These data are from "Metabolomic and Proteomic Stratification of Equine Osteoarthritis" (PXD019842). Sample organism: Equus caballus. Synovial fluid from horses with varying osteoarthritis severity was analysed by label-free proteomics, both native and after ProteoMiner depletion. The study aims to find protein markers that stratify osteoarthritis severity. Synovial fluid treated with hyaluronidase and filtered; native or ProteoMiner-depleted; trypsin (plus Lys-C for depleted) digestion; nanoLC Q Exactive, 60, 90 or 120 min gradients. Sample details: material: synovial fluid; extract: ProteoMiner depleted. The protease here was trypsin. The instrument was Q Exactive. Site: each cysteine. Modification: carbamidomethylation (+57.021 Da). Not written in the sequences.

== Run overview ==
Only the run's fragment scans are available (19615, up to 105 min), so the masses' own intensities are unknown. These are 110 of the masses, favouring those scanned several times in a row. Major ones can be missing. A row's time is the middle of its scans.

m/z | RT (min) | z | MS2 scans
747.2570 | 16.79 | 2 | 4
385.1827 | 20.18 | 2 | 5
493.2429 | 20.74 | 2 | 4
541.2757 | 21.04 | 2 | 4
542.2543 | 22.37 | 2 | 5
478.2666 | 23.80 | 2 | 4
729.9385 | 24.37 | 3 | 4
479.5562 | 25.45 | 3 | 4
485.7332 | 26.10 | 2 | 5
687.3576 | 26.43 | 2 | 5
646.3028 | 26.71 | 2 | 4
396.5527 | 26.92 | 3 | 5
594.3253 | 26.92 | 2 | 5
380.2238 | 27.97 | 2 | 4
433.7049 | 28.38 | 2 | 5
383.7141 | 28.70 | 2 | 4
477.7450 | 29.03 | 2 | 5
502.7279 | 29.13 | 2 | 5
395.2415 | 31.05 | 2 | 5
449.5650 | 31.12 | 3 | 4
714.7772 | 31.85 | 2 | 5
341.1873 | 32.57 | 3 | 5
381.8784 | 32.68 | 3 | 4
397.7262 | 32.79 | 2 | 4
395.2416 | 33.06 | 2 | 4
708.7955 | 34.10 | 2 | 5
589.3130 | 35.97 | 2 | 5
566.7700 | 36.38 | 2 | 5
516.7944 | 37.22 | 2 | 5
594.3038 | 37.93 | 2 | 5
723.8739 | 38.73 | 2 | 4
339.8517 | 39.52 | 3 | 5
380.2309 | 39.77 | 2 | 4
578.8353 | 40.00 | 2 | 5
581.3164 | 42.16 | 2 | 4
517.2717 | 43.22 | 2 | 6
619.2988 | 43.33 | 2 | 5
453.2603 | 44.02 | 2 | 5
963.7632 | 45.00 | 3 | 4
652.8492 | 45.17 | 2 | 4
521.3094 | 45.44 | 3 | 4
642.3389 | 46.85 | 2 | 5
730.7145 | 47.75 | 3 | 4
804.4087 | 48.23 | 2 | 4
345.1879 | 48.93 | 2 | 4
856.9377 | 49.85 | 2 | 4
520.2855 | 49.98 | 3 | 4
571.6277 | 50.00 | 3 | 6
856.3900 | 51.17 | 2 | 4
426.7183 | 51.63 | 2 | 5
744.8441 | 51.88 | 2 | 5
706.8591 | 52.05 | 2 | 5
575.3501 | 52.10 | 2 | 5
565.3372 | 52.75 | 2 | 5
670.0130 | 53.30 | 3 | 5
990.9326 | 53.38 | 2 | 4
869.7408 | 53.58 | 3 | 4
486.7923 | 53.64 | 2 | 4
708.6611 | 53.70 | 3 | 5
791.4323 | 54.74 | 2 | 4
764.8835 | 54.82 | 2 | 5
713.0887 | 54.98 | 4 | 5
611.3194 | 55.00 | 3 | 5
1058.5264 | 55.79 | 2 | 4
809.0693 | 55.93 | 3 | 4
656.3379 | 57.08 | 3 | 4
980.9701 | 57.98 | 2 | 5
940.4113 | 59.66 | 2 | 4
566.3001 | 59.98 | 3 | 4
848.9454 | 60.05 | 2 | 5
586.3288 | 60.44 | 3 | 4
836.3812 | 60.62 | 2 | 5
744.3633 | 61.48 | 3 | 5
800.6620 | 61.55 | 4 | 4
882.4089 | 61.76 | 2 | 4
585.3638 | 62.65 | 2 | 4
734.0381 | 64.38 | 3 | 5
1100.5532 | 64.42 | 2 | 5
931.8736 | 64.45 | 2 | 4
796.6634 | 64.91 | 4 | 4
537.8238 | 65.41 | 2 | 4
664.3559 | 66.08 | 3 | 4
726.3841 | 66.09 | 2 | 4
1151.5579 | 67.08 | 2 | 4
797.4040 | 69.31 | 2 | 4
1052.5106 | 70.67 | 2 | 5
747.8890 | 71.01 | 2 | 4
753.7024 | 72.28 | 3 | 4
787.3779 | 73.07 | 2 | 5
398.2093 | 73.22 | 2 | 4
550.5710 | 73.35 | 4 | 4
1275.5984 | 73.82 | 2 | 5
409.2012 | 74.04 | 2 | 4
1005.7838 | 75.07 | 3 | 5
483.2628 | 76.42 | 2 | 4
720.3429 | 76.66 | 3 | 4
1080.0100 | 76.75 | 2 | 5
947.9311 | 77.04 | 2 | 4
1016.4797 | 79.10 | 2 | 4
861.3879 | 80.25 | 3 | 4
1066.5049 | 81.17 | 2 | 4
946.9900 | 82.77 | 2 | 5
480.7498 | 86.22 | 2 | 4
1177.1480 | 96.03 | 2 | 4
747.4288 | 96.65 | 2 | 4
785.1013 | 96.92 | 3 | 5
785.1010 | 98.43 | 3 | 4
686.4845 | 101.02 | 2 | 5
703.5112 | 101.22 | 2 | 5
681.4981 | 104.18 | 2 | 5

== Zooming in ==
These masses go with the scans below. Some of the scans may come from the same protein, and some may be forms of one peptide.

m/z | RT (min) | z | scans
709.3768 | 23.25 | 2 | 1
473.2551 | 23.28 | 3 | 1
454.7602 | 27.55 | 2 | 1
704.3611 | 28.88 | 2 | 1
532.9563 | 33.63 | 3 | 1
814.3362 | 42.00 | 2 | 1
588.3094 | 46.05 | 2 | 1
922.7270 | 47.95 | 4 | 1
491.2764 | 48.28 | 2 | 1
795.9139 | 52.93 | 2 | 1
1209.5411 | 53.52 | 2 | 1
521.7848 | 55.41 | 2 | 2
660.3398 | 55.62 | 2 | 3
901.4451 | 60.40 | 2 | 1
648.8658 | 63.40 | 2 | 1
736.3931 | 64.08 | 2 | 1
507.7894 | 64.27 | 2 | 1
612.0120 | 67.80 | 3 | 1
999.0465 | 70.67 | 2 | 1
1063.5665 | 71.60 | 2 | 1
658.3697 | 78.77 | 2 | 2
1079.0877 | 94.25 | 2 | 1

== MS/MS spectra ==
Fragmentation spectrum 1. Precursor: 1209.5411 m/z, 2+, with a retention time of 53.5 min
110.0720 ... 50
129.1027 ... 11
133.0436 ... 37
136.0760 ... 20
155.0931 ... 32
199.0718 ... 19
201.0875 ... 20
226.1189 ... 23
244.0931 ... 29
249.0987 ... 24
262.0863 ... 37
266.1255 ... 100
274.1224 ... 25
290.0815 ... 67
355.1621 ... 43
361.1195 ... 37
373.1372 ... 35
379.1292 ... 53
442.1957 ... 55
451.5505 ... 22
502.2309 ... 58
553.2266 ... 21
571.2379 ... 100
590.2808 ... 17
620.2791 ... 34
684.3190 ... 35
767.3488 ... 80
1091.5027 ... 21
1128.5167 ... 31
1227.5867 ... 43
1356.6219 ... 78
Suggested sequence: HQPQEFPTYVEPTNEEICEA [fairly confident, 90%]
Source protein: Vitamin D-binding protein (GC, F6T0P6)
Labelled peaks:
| m/z | ion |
|---|---|
| 379.1292 | y3 |
| 266.1255 | b2 |
| 620.2791 | b5 |
| 767.3488 | b6 |
| 1128.5167 | b9 |
| 1227.5867 | b10 |
| 1356.6219 | b11 |
| 201.0875 | y2-H2O |
| 361.1195 | y3-H2O |
| 249.0987 | b2-NH3 |
| 226.1189 | QP internal |
| 244.0931 | NE internal |
| 262.0863 | CE-CO internal |
| 274.1224 | IC internal |
| 290.0815 | CE internal |
| 355.1621 | PQE internal |
| 373.1372 | NEE internal |
| 442.1957 | EPTN internal |
| 502.2309 | PQEF internal |
| 571.2379 | PTNEE internal |
| 590.2808 | PTYVE internal |
| 684.3190 | PTNEEI internal |
| 110.0720 | H immonium |
| 133.0436 | C(cam) immonium |
| 136.0760 | Y immonium |

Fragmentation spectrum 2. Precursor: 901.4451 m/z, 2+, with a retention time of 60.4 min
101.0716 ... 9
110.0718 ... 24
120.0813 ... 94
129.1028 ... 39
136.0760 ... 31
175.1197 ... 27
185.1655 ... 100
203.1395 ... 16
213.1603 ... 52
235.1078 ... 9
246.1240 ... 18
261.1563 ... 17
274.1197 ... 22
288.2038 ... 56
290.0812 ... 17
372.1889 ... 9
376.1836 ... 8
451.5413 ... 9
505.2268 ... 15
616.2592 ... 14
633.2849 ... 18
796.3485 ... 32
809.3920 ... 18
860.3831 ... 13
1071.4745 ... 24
Suggested sequence: IVFSGNLFQYQEDNK [confident, 99%]
Source protein: Protein Niban 2 (NIBAN2, A0A9L0SAP2)
Labelled peaks:
| m/z | ion |
|---|---|
| 261.1563 | y2 |
| 376.1836 | y3 |
| 505.2268 | y4 |
| 633.2849 | y5 |
| 796.3485 | y6 |
| 1071.4745 | y8 |
| 213.1603 | b2 |
| 129.1028 | y1-H2O |
| 616.2592 | y5-NH3 |
| 185.1655 | a2 |
| 235.1078 | FS internal |
| 372.1889 | SGNL internal |
| 101.0716 | Q immonium |
| 120.0813 | F immonium |
| 136.0760 | Y immonium |

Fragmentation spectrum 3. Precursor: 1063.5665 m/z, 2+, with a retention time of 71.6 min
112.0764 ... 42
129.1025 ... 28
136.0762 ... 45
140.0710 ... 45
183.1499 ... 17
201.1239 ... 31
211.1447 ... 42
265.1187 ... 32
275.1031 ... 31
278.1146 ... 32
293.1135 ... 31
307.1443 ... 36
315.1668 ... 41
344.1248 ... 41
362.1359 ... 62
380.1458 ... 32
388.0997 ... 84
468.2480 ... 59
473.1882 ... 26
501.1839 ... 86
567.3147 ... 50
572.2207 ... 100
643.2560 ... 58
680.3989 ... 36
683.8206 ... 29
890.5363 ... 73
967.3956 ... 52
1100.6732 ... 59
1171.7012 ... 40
Suggested sequence: EYSINYGQAPLPLLVGYTK [fairly confident, 90%]
Source protein: Vitamin D-binding protein (GC, F6T0P6)
Labelled peaks:
| m/z | ion |
|---|---|
| 468.2480 | y4 |
| 567.3147 | y5 |
| 680.3989 | y6 |
| 890.5363 | y8 |
| 1100.6732 | y10 |
| 1171.7012 | y11 |
| 293.1135 | b2 |
| 380.1458 | b3 |
| 129.1025 | y1-H2O |
| 275.1031 | b2-H2O |
| 362.1359 | b3-H2O |
| 265.1187 | a2 |
| 183.1499 | PL-CO internal |
| 201.1239 | SI internal |
| 211.1447 | PL internal |
| 278.1146 | NY internal |
| 315.1668 | SIN internal |
| 136.0762 | Y immonium |

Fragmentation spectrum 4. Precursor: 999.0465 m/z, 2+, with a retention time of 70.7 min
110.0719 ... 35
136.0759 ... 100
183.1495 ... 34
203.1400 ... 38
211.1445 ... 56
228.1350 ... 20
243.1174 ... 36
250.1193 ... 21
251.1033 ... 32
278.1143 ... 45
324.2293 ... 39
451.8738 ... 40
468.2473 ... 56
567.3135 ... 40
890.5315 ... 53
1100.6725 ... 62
Relative to scan 3, the neutral mass is about 129.04 Da lighter. The peaks in common include that scan's y4, y5, y8 and y10. Shifted by that mass: scan 3's b3 to 251.1033 (b2 here).
Suggested sequence: YSINYGQAPLPLLVGYTK [fairly confident, 90%]
Source protein: Vitamin D-binding protein (GC, F6T0P6)
Labelled peaks:
| m/z | ion |
|---|---|
| 468.2473 | y4 |
| 567.3135 | y5 |
| 890.5315 | y8 |
| 1100.6725 | y10 |
| 251.1033 | b2 |
| 183.1495 | PL-CO internal |
| 211.1445 | PL internal |
| 228.1350 | IN internal |
| 250.1193 | NY-CO internal |
| 278.1143 | NY internal |
| 324.2293 | LPL internal |
| 136.0759 | Y immonium |

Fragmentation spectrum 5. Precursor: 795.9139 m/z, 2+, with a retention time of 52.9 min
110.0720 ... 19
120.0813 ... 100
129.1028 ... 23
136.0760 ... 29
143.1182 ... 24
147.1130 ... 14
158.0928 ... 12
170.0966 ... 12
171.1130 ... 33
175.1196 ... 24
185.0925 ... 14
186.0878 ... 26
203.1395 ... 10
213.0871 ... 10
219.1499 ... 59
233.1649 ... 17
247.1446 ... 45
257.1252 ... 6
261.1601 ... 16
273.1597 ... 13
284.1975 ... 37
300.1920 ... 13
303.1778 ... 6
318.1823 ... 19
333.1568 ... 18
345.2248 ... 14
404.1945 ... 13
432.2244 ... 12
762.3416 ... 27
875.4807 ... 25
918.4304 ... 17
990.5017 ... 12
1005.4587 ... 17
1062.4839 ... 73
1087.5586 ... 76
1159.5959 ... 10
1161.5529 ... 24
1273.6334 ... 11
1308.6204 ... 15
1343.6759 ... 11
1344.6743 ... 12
Suggested sequence: no confident match

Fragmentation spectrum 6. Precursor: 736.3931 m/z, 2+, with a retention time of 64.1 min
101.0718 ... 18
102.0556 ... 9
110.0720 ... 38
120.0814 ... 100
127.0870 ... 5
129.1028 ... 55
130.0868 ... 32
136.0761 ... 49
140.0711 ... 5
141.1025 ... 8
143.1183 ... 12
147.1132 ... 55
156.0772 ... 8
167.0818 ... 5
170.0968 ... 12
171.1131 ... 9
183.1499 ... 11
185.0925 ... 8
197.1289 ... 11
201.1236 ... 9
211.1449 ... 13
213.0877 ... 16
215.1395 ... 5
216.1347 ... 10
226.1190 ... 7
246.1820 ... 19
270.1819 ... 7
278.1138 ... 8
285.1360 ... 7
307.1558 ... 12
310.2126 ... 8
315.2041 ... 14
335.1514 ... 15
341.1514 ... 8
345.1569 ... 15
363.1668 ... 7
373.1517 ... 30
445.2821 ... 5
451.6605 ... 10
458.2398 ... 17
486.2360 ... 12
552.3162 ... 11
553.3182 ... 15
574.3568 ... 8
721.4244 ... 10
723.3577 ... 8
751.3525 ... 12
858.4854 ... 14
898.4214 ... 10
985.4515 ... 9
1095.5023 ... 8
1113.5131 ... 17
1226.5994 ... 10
Suggested sequence: (pyro)-QNFIQHFSQIVK [confident, 99%]
Source protein: Farnesyl pyrophosphate synthase (FDPS, A0A3Q2L3W8)
Labelled peaks:
| m/z | ion |
|---|---|
| 147.1132 | y1 |
| 246.1820 | y2 |
| 574.3568 | y5 |
| 721.4244 | y6 |
| 858.4854 | y7 |
| 373.1517 | b3 |
| 486.2360 | b4 |
| 751.3525 | b6 |
| 898.4214 | b7 |
| 985.4515 | b8 |
| 1113.5131 | b9 |
| 1226.5994 | b10 |
| 129.1028 | y1-H2O |
| 130.0868 | y1-NH3 |
| 1095.5023 | b9-H2O |
| 345.1569 | a3 |
| 458.2398 | a4 |
| 723.3577 | a6 |
| 285.1360 | HF internal |
| 363.1668 | FSQ internal |
| 101.0718 | Q immonium |
| 110.0720 | H immonium |
| 120.0814 | F immonium |

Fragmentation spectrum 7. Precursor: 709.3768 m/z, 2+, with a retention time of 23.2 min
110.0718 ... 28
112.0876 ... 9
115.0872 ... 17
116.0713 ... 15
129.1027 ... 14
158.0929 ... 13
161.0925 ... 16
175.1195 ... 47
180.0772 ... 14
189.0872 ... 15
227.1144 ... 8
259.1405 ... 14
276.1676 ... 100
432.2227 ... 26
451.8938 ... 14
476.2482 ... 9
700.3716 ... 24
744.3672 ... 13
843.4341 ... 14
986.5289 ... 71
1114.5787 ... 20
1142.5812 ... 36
Suggested sequence: STSRPSQVVAETR [confident, 99%]
Source protein: Elongation factor 2 (EEF2, F6UUS3)
Labelled peaks:
| m/z | ion |
|---|---|
| 175.1195 | y1 |
| 276.1676 | y2 |
| 476.2482 | y4 |
| 986.5289 | y9 |
| 189.0872 | b2 |
| 432.2227 | b4 |
| 744.3672 | b7 |
| 843.4341 | b8 |
| 1142.5812 | b11 |
| 158.0929 | y1-NH3 |
| 259.1405 | y2-NH3 |
| 161.0925 | a2 |
| 700.3716 | parent-H2O++ |
| 112.0876 | R-NH3 immonium |

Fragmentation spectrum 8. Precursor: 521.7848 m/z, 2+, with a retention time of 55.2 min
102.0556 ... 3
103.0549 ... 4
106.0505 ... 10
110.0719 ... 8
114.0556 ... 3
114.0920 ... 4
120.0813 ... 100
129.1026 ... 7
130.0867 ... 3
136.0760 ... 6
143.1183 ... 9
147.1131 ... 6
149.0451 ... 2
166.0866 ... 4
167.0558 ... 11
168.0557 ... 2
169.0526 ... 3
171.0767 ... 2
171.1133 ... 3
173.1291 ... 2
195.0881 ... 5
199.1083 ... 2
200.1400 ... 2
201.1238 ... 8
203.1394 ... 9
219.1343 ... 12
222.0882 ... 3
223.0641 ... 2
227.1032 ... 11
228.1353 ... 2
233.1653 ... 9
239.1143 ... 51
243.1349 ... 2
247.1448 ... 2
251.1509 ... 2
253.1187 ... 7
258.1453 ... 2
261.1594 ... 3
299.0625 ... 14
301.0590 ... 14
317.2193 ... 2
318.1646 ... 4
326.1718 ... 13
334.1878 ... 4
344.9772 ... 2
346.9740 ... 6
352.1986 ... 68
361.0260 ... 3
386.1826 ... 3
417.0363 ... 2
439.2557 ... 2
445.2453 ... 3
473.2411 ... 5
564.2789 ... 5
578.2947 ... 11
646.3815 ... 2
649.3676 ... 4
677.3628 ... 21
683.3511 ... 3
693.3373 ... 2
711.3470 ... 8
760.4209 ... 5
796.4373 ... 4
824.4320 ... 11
Suggested sequence: THIPEVFLS [confident, 99%]
Source protein: Vitamin D-binding protein (GC, F6T0P6)
Labelled peaks:
| m/z | ion |
|---|---|
| 106.0505 | y1 |
| 219.1343 | y2 |
| 239.1143 | b2 |
| 352.1986 | b3 |
| 578.2947 | b5 |
| 677.3628 | b6 |
| 824.4320 | b7 |
| 201.1238 | y2-H2O |
| 334.1878 | b3-H2O |
| 649.3676 | a6 |
| 796.4373 | a7 |
| 199.1083 | PE-CO internal |
| 227.1032 | PE internal |
| 233.1653 | FL-CO internal |
| 247.1448 | VF internal |
| 251.1509 | HI internal |
| 261.1594 | FL internal |
| 326.1718 | PEV internal |
| 439.2557 | IPEV internal |
| 473.2411 | PEVF internal |
| 102.0556 | E immonium |
| 110.0719 | H immonium |
| 120.0813 | F immonium |

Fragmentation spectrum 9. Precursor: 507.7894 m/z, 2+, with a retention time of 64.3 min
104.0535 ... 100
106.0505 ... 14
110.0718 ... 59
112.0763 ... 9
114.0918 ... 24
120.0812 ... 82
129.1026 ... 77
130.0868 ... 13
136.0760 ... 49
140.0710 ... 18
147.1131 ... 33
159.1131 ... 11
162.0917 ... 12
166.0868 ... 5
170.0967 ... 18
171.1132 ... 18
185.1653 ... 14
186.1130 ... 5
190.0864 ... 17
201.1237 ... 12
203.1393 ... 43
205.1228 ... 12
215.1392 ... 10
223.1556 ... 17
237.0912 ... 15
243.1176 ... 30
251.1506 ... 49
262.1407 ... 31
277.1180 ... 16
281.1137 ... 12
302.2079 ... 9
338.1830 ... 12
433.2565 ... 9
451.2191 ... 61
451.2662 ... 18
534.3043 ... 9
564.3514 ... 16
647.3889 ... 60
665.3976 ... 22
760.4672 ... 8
Suggested sequence: HLSLLTIMS [confident, 99%]
Source protein: Vitamin D-binding protein (GC, F6T0P6)
Labelled peaks:
| m/z | ion |
|---|---|
| 106.0505 | y1 |
| 237.0912 | y2 |
| 451.2191 | y4 |
| 251.1506 | b2 |
| 338.1830 | b3 |
| 451.2662 | b4 |
| 564.3514 | b5 |
| 665.3976 | b6 |
| 433.2565 | b4-H2O |
| 647.3889 | b6-H2O |
| 760.4672 | b7-H2O |
| 223.1556 | a2 |
| 201.1237 | LS internal |
| 215.1392 | LT internal |
| 104.0535 | M immonium |
| 110.0718 | H immonium |

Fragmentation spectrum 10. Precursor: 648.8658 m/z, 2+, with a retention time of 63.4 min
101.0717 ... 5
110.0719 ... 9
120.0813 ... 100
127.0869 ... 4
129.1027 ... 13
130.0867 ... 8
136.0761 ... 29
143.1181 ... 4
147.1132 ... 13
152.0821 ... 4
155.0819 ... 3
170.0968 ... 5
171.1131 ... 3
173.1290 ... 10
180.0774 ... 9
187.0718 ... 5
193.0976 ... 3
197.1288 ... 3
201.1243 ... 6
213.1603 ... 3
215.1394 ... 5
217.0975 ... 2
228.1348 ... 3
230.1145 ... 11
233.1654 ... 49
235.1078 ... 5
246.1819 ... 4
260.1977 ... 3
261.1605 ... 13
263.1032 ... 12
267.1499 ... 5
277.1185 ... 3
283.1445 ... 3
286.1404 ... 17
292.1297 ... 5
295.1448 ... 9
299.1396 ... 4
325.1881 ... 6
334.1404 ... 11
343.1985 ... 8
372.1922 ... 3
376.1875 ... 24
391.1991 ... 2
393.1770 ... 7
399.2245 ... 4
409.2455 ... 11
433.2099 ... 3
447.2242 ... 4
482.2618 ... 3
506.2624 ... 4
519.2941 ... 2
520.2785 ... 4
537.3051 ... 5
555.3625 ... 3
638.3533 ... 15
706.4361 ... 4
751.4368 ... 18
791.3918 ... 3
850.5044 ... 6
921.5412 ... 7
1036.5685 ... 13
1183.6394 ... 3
Suggested sequence: LFDAVLTQYVK [confident, 99%]
Source protein: Tetratricopeptide repeat protein 38 (TTC38, A0A9L0TIW2)
Labelled peaks:
| m/z | ion |
|---|---|
| 147.1132 | y1 |
| 246.1819 | y2 |
| 409.2455 | y3 |
| 537.3051 | y4 |
| 638.3533 | y5 |
| 751.4368 | y6 |
| 850.5044 | y7 |
| 921.5412 | y8 |
| 1036.5685 | y9 |
| 1183.6394 | y10 |
| 261.1605 | b2 |
| 376.1875 | b3 |
| 447.2242 | b4 |
| 129.1027 | y1-H2O |
| 130.0867 | y1-NH3 |
| 519.2941 | y4-H2O |
| 520.2785 | y4-NH3 |
| 233.1654 | a2 |
| 143.1181 | AV-CO internal |
| 171.1131 | AV internal |
| 187.0718 | DA internal |
| 197.1288 | LT-H2O internal |
| 213.1603 | VL internal |
| 215.1394 | LT internal |
| 230.1145 | TQ internal |
| 235.1078 | FD-CO internal |
| 263.1032 | FD internal |
| 286.1404 | DAV internal |
| 292.1297 | QY internal |
| 325.1881 | LTQ-H2O internal |
| 334.1404 | FDA internal |
| 343.1985 | LTQ internal |
| 391.1991 | QYV internal |
| 393.1770 | TQY internal |
| 399.2245 | DAVL internal |
| 433.2099 | FDAV internal |
| 506.2624 | LTQY internal |
| 101.0717 | Q immonium |
| 120.0813 | F immonium |
| 136.0761 | Y immonium |

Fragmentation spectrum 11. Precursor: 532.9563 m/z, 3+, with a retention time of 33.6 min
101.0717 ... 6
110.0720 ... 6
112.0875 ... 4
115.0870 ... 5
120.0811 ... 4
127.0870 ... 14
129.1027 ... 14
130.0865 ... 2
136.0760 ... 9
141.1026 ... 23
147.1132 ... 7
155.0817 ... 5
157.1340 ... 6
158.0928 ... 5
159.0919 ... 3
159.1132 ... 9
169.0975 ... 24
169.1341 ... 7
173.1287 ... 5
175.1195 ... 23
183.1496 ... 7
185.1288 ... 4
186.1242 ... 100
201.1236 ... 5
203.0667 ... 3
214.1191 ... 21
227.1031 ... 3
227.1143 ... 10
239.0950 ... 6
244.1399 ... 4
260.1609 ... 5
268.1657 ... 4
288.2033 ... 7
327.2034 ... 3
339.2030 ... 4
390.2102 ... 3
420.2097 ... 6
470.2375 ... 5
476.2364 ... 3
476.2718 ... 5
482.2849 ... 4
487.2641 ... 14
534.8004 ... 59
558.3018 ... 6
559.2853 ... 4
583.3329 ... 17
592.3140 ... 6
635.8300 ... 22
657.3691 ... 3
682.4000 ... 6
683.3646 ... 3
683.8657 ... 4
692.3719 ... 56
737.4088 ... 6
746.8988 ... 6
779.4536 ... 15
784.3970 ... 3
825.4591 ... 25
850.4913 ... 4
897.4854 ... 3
Suggested sequence: NVLSDSRPAVAPGSAR [confident, 99%]
Source protein: Coronin (CORO1B, F7CVF5)
Labelled peaks:
| m/z | ion |
|---|---|
| 175.1195 | y1 |
| 390.2102 | y4 |
| 487.2641 | y5 |
| 558.3018 | y6 |
| 657.3691 | y7 |
| 825.4591 | y9 |
| 534.8004 | y11++ |
| 592.3140 | y12++ |
| 635.8300 | y13++ |
| 692.3719 | y14++ |
| 214.1191 | b2 |
| 327.2034 | b3 |
| 158.0928 | y1-NH3 |
| 470.2375 | y5-NH3 |
| 683.3646 | y14-H2O++ |
| 683.8657 | y14-NH3++ |
| 186.1242 | a2 |
| 127.0870 | PG-CO internal |
| 141.1026 | PA-CO internal |
| 155.0817 | PG internal |
| 169.0975 | PA internal |
| 173.1287 | LS-CO internal |
| 201.1236 | LS internal |
| 203.0667 | SD internal |
| 244.1399 | SR internal |
| 268.1657 | PAV internal |
| 339.2030 | PAVA internal |
| 112.0875 | R-NH3 immonium |

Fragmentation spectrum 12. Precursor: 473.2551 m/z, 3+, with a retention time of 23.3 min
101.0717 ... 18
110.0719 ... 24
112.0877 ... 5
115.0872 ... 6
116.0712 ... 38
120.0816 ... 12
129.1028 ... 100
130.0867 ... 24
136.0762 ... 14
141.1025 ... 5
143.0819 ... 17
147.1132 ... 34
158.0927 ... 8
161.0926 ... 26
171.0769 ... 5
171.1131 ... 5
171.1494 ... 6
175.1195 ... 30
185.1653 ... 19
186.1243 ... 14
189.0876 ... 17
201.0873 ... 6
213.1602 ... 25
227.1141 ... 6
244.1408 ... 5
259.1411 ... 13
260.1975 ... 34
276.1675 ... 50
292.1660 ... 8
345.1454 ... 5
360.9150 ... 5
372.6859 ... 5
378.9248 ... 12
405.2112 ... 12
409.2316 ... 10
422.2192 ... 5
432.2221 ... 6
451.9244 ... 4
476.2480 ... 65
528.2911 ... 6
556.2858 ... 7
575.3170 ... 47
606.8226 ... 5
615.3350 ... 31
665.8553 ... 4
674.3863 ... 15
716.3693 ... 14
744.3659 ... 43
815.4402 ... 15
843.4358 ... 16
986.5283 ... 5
The same neutral mass as scan 7, in a different charge state and at about the same time. Recurring here: scan 7's b2, b4, b7, b8, y1, y2, y4 and y9.
Suggested sequence: STSRPSQVVAETR [confident, 99%]
Source protein: Elongation factor 2 (EEF2, F6UUS3)
Labelled peaks:
| m/z | ion |
|---|---|
| 175.1195 | y1 |
| 276.1675 | y2 |
| 405.2112 | y3 |
| 476.2480 | y4 |
| 575.3170 | y5 |
| 674.3863 | y6 |
| 986.5283 | y9 |
| 615.3350 | y11++ |
| 665.8553 | y12++ |
| 189.0876 | b2 |
| 432.2221 | b4 |
| 744.3659 | b7 |
| 372.6859 | b7++ |
| 843.4358 | b8 |
| 422.2192 | b8++ |
| 158.0927 | y1-NH3 |
| 259.1411 | y2-NH3 |
| 606.8226 | y11-NH3++ |
| 171.0769 | b2-H2O |
| 161.0926 | a2 |
| 716.3693 | a7 |
| 815.4402 | a8 |
| 171.1131 | VA internal |
| 201.0873 | AE internal |
| 244.1408 | SR internal |
| 101.0717 | Q immonium |
| 112.0877 | R-NH3 immonium |

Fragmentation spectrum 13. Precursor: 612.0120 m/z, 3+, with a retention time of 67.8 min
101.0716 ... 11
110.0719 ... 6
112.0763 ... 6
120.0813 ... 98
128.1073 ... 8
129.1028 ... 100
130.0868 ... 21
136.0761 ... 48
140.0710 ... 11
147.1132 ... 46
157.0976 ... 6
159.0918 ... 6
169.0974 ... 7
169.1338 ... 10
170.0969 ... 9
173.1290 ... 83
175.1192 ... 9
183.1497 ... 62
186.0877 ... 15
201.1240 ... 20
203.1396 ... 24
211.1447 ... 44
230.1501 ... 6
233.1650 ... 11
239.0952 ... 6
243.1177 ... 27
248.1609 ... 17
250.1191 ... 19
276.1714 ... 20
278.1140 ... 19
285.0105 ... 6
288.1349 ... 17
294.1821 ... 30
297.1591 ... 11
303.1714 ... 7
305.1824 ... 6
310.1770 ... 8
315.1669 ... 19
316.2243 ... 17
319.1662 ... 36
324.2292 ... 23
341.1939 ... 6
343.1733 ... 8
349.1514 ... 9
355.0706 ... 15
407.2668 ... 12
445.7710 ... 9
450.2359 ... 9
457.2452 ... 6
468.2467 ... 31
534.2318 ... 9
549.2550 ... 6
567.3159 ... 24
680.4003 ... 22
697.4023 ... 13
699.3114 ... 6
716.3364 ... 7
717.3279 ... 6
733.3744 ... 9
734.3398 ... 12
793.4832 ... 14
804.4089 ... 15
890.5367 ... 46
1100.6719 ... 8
Relative to scan 4, the neutral mass is about 163.06 Da lighter. The peaks in common include that scan's y4, y5, y8 and y10.
Suggested sequence: SINYGQAPLPLLVGYTK [confident, 99%]
Source protein: Vitamin D-binding protein (GC, F6T0P6)
Labelled peaks:
| m/z | ion |
|---|---|
| 147.1132 | y1 |
| 248.1609 | y2 |
| 468.2467 | y4 |
| 567.3159 | y5 |
| 680.4003 | y6 |
| 793.4832 | y7 |
| 890.5367 | y8 |
| 445.7710 | y8++ |
| 1100.6719 | y10 |
| 201.1240 | b2 |
| 315.1669 | b3 |
| 129.1028 | y1-H2O |
| 130.0868 | y1-NH3 |
| 230.1501 | y2-H2O |
| 450.2359 | y4-H2O |
| 297.1591 | b3-H2O |
| 716.3364 | b7-H2O |
| 717.3279 | b7-NH3 |
| 173.1290 | a2 |
| 324.2292 | LPL internal |
| 349.1514 | YGQ internal |
| 101.0716 | Q immonium |
| 136.0761 | Y immonium |

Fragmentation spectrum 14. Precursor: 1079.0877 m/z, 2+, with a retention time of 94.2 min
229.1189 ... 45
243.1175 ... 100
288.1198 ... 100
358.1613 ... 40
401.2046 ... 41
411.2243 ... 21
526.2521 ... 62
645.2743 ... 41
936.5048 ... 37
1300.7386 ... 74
Suggested sequence: TADLEDVLPLAEDITTILSK [tentative, 60%]
Source protein: Vitamin D-binding protein (GC, F6T0P6), if the peptide is right
Labelled peaks:
| m/z | ion |
|---|---|
| 1300.7386 | y12 |
| 288.1198 | b3 |
| 401.2046 | b4 |
| 645.2743 | b6 |
| 229.1189 | DL internal |
| 358.1613 | DLE internal |
| 411.2243 | PLAE internal |
| 526.2521 | PLAED internal |

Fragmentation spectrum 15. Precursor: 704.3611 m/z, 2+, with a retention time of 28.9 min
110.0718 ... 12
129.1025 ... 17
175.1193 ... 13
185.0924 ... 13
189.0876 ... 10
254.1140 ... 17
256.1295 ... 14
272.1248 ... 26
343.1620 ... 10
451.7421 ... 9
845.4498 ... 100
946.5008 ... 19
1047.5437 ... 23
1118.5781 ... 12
Suggested sequence: STTATTPSGSLTGAR [fairly confident, 90%]
Source protein: Coronin (CORO1B, F7CVF5)
Labelled peaks:
| m/z | ion |
|---|---|
| 175.1193 | y1 |
| 845.4498 | y9 |
| 946.5008 | y10 |
| 1047.5437 | y11 |
| 1118.5781 | y12 |
| 189.0876 | b2 |
| 272.1248 | b3-H2O |
| 343.1620 | b4-H2O |
| 185.0924 | PS internal |

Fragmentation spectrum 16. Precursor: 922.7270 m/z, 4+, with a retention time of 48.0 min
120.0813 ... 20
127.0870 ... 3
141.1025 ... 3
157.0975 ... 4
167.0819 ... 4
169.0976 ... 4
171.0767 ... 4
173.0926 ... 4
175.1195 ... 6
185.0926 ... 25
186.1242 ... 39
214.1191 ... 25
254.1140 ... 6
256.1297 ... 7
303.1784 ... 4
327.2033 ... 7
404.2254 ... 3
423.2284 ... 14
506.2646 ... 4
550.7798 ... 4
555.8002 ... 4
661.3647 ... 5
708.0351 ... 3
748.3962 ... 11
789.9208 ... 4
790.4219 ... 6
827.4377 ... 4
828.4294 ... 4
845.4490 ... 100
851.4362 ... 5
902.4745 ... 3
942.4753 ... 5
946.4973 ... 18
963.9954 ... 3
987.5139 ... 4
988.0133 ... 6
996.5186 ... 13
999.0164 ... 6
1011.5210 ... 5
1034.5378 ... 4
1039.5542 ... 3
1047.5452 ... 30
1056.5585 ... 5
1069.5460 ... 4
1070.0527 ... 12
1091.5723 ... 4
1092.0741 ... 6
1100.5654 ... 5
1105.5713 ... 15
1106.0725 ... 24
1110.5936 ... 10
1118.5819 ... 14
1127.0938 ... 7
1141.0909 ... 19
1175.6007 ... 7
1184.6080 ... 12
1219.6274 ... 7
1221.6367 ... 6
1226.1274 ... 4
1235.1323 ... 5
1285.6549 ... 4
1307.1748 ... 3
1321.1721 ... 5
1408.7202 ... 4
Relative to scan 11, this peptide measures about 2091.03 Da heavier. The peaks in common include that scan's b2, b3 and y1.
Suggested sequence: NVLSDSRPAVAPGSARPGASTFAASTTATTPSGSLTGAR [confident, 99%]
Source protein: Coronin (CORO1B, F7CVF5)
Labelled peaks:
| m/z | ion |
|---|---|
| 175.1195 | y1 |
| 303.1784 | y3 |
| 404.2254 | y4 |
| 661.3647 | y7 |
| 748.3962 | y8 |
| 845.4490 | y9 |
| 423.2284 | y9++ |
| 946.4973 | y10 |
| 1047.5452 | y11 |
| 1118.5819 | y12 |
| 1219.6274 | y13 |
| 214.1191 | b2 |
| 327.2033 | b3 |
| 1039.5542 | b10 |
| 1110.5936 | b11 |
| 555.8002 | b11++ |
| 789.9208 | b16++ |
| 902.4745 | b19++ |
| 996.5186 | b21++ |
| 1070.0527 | b22++ |
| 1105.5713 | b23++ |
| 1141.0909 | b24++ |
| 1184.6080 | b25++ |
| 1235.1323 | b26++ |
| 1285.6549 | b27++ |
| 1321.1721 | b28++ |
| 827.4377 | y9-H2O |
| 828.4294 | y9-NH3 |
| 1100.5654 | y12-H2O |
| 851.4362 | b8-H2O |
| 987.5139 | b21-H2O++ |
| 988.0133 | b21-NH3++ |
| 1175.6007 | b25-H2O++ |
| 1226.1274 | b26-H2O++ |
| 186.1242 | a2 |
| 141.1025 | PA-CO internal |
| 157.0975 | PS-CO internal |
| 167.0819 | PS-H2O internal |
| 169.0976 | PA internal |
| 173.0926 | TA internal |
| 185.0926 | PS internal |
| 120.0813 | F immonium |
| 790.4219 | b16++ isotope |
| 1106.0725 | b23++ isotope |

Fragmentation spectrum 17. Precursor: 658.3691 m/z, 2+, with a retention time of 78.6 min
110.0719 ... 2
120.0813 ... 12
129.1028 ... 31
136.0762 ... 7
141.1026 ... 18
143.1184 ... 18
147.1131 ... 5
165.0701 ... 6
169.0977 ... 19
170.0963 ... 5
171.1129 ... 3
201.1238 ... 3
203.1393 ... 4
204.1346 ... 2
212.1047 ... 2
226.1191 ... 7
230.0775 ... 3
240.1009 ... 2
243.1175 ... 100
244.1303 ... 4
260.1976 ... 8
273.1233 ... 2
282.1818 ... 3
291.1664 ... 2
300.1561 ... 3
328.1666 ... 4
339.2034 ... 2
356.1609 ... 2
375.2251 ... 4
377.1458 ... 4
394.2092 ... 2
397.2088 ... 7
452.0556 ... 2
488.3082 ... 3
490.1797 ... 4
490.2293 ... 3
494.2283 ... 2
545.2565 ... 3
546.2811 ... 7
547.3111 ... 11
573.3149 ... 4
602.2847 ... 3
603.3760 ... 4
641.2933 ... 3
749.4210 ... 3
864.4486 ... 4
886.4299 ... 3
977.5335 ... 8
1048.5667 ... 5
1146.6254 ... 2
Suggested sequence: GIPALDNFLDKL [confident, 99%]
Source protein: Elongation factor 2 (EEF2, F6UUS3)
Labelled peaks:
| m/z | ion |
|---|---|
| 260.1976 | y2 |
| 375.2251 | y3 |
| 488.3082 | y4 |
| 749.4210 | y6 |
| 864.4486 | y7 |
| 977.5335 | y8 |
| 1048.5667 | y9 |
| 573.3149 | y10++ |
| 171.1129 | b2 |
| 339.2034 | b4 |
| 143.1184 | a2 |
| 120.0813 | F immonium |

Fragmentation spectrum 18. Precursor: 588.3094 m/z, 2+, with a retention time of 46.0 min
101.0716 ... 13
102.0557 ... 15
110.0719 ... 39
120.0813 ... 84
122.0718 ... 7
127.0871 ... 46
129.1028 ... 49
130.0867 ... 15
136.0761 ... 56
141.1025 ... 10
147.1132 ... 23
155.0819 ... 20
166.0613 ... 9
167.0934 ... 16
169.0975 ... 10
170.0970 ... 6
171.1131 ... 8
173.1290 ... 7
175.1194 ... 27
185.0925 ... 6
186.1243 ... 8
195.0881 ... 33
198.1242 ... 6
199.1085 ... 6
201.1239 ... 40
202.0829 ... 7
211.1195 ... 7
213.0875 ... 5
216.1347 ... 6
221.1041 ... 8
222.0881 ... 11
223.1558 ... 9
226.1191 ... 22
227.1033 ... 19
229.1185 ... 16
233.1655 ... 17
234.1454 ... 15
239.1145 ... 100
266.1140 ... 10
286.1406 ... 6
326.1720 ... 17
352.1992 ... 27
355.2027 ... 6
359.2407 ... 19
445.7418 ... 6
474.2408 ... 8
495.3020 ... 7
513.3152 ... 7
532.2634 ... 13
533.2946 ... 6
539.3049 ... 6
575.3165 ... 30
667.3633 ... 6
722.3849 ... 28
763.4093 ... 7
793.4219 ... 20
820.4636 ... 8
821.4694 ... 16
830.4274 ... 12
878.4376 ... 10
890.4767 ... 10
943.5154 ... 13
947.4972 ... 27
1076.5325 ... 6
Suggested sequence: VEGPAFTDAIR [confident, 99%]
Source protein: Protein Niban 2 (NIBAN2, A0A9L0SAP2)
Labelled peaks:
| m/z | ion |
|---|---|
| 175.1194 | y1 |
| 359.2407 | y3 |
| 575.3165 | y5 |
| 722.3849 | y6 |
| 793.4219 | y7 |
| 890.4767 | y8 |
| 445.7418 | y8++ |
| 947.4972 | y9 |
| 1076.5325 | y10 |
| 229.1185 | b2 |
| 286.1406 | b3 |
| 201.1239 | a2 |
| 226.1191 | GPA internal |
| 102.0557 | E immonium |
| 120.0813 | F immonium |

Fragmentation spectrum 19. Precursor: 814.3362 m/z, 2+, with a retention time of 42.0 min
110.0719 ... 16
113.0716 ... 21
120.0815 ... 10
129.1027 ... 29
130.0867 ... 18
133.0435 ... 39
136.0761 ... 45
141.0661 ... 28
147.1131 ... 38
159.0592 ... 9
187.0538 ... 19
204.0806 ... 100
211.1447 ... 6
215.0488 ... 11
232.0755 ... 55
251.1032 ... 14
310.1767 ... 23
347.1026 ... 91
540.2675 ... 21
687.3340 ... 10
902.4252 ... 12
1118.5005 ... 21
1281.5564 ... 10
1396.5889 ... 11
Suggested sequence: CADYSENTFTEYK [confident, 99%]
Source protein: Vitamin D-binding protein (GC, F6T0P6)
Labelled peaks:
| m/z | ion |
|---|---|
| 147.1131 | y1 |
| 310.1767 | y2 |
| 540.2675 | y4 |
| 687.3340 | y5 |
| 902.4252 | y7 |
| 1118.5005 | y9 |
| 1281.5564 | y10 |
| 1396.5889 | y11 |
| 232.0755 | b2 |
| 347.1026 | b3 |
| 129.1027 | y1-H2O |
| 130.0867 | y1-NH3 |
| 133.0435 | a1 |
| 204.0806 | a2 |
| 251.1032 | YS internal |
| 120.0815 | F immonium |
| 136.0761 | Y immonium |

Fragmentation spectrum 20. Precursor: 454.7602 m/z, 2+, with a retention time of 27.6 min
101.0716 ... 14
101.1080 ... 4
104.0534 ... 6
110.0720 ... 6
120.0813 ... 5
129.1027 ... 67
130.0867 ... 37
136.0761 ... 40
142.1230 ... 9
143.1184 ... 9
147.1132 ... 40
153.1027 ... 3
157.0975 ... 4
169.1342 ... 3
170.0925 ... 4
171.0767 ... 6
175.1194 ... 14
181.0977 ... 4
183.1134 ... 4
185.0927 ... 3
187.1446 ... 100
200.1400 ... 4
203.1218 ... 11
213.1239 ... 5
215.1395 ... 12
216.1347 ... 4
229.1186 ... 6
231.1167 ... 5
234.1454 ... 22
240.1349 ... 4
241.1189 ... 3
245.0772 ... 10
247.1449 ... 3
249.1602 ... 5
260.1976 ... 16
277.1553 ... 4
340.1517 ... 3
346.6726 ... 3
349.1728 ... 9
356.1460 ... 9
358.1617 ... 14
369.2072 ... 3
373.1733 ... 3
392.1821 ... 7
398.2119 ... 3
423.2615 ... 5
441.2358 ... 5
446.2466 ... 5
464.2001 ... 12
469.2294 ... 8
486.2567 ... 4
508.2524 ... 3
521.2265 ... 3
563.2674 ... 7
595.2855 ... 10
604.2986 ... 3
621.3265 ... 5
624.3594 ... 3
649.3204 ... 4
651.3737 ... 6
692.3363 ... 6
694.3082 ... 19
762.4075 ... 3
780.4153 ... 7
Suggested sequence: KEDLYLK [confident, 99%]
Source protein: Elongation factor 2 (EEF2, F6UUS3)
Labelled peaks:
| m/z | ion |
|---|---|
| 147.1132 | y1 |
| 260.1976 | y2 |
| 423.2615 | y3 |
| 651.3737 | y5 |
| 780.4153 | y6 |
| 373.1733 | b3 |
| 486.2567 | b4 |
| 649.3204 | b5 |
| 762.4075 | b6 |
| 129.1027 | y1-H2O |
| 130.0867 | y1-NH3 |
| 240.1349 | b2-H2O |
| 241.1189 | b2-NH3 |
| 356.1460 | b3-NH3 |
| 469.2294 | b4-NH3 |
| 101.1080 | a1 |
| 621.3265 | a5 |
| 446.2466 | parent-NH3++ |
| 340.1517 | EDL-H2O internal |
| 358.1617 | EDL internal |
| 392.1821 | DLY internal |
| 521.2265 | EDLY internal |
| 136.0761 | Y immonium |

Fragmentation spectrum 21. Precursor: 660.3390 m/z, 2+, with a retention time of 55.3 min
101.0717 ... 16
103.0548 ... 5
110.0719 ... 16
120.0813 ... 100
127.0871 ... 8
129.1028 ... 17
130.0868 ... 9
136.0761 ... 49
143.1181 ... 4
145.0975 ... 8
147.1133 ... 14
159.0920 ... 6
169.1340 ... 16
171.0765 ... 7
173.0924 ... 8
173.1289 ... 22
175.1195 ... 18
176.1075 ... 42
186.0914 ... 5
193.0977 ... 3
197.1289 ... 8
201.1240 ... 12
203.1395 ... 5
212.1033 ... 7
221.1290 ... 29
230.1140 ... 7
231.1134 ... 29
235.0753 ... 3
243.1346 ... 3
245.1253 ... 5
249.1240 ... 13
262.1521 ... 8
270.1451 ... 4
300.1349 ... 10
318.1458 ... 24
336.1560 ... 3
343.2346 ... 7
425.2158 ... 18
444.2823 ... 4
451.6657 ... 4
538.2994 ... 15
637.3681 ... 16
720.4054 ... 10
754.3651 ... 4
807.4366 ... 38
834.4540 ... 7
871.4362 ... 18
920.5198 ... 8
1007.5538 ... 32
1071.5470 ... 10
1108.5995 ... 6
Suggested sequence: FTSLSM(ox)VLYSR [confident, 99%]
Source protein: Vitamin D-binding protein (GC, F6T0P6)
Labelled peaks:
| m/z | ion |
|---|---|
| 175.1195 | y1 |
| 262.1521 | y2 |
| 425.2158 | y3 |
| 538.2994 | y4 |
| 637.3681 | y5 |
| 871.4362 | y7 |
| 1071.5470 | y9 |
| 249.1240 | b2 |
| 336.1560 | b3 |
| 245.1253 | y2-NH3 |
| 720.4054 | y6-CH4SO |
| 807.4366 | y7-CH4SO |
| 920.5198 | y8-CH4SO |
| 1007.5538 | y9-CH4SO |
| 1108.5995 | y10-CH4SO |
| 231.1134 | b2-H2O |
| 318.1458 | b3-H2O |
| 221.1290 | a2 |
| 173.1289 | SL-CO internal |
| 201.1240 | SL internal |
| 235.0753 | SM(ox) internal |
| 120.0813 | F immonium |
| 136.0761 | Y immonium |

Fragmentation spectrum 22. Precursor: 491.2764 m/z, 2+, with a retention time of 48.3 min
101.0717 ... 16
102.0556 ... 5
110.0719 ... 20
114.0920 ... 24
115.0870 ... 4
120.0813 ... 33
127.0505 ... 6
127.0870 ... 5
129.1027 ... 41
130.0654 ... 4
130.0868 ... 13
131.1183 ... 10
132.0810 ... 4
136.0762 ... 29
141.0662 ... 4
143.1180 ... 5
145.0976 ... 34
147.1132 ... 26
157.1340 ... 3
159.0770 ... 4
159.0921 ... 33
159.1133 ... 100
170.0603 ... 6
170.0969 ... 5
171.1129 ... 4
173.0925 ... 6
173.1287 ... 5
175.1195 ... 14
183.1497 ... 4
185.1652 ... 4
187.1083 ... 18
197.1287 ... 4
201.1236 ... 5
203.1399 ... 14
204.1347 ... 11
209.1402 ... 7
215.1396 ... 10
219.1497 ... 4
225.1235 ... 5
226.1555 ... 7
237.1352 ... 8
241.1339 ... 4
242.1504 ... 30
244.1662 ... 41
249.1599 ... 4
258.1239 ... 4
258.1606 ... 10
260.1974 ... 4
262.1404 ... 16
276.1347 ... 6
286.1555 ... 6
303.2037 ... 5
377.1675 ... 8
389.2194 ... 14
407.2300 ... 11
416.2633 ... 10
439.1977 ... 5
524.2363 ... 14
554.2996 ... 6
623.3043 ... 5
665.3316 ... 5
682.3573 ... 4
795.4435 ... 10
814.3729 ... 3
Suggested sequence: SVLQFYPK [confident, 99%]
Source protein: SUMO-activating enzyme subunit 2 (UBA2, F7CZK0)
Labelled peaks:
| m/z | ion |
|---|---|
| 147.1132 | y1 |
| 244.1662 | y2 |
| 407.2300 | y3 |
| 554.2996 | y4 |
| 682.3573 | y5 |
| 795.4435 | y6 |
| 187.1083 | b2 |
| 129.1027 | y1-H2O |
| 130.0868 | y1-NH3 |
| 226.1555 | y2-H2O |
| 389.2194 | y3-H2O |
| 665.3316 | y5-NH3 |
| 159.1133 | a2 |
| 439.1977 | QFY internal |
| 101.0717 | Q immonium |
| 120.0813 | F immonium |
| 136.0762 | Y immonium |

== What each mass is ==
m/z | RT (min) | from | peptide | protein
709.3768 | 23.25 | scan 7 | STSRPSQVVAETR | EEF2
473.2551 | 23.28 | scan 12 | STSRPSQVVAETR | EEF2
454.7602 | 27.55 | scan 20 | KEDLYLK | EEF2
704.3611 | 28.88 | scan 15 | STTATTPSGSLTGAR | CORO1B
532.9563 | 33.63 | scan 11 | NVLSDSRPAVAPGSAR | CORO1B
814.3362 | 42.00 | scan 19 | CADYSENTFTEYK | Vitamin D-binding protein (F6T0P6)
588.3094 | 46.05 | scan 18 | VEGPAFTDAIR | NIBAN2
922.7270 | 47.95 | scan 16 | NVLSDSRPAVAPGSARPGASTFAASTTATTPSGSLTGAR | CORO1B
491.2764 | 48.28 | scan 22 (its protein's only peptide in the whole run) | SVLQFYPK | UBA2 (rests on one peptide)
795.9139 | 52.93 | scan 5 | no label | -
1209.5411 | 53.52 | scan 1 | HQPQEFPTYVEPTNEEICEA | Vitamin D-binding protein (F6T0P6)
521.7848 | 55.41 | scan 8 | THIPEVFLS | Vitamin D-binding protein (F6T0P6)
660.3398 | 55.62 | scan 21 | FTSLSM(ox)VLYSR | Vitamin D-binding protein (F6T0P6)
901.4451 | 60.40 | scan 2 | IVFSGNLFQYQEDNK | NIBAN2
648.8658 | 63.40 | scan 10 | LFDAVLTQYVK | TTC38
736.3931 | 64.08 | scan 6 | (pyro)-QNFIQHFSQIVK | FDPS
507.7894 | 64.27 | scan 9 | HLSLLTIMS | Vitamin D-binding protein (F6T0P6)
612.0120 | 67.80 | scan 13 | SINYGQAPLPLLVGYTK | Vitamin D-binding protein (F6T0P6)
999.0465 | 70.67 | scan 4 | YSINYGQAPLPLLVGYTK | Vitamin D-binding protein (F6T0P6)
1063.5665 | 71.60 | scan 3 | EYSINYGQAPLPLLVGYTK | Vitamin D-binding protein (F6T0P6)
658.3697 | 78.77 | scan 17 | GIPALDNFLDKL | EEF2
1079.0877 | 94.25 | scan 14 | TADLEDVLPLAEDITTILSK (uncertain) | Vitamin D-binding protein (F6T0P6), if the peptide is right

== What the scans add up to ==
- Scans 1, 3, 4, 8, 9, 13, 19 and 21: 8 peptides of Vitamin D-binding protein (GC, F6T0P6). These scans cover residues 54-64, 142-161, 176-194, 222-230, 368-376 and 421-433 of its 488 residues. Scan 14 may belong here too.
- Scans 2 and 18: 2 peptides of Protein Niban 2 (NIBAN2, A0A9L0SAP2). These scans cover residues 143-157 and 278-288 of its 824 residues.
- Scans 7, 12, 17 and 20: 3 peptides of Elongation factor 2 (EEF2, F6UUS3). These scans cover residues 439-445, 827-839 and 847-858 of its 886 residues.
- Scans 11, 15 and 16: 3 peptides of Coronin (CORO1B, F7CVF5). These scans cover residues 389-427 of its 468 residues.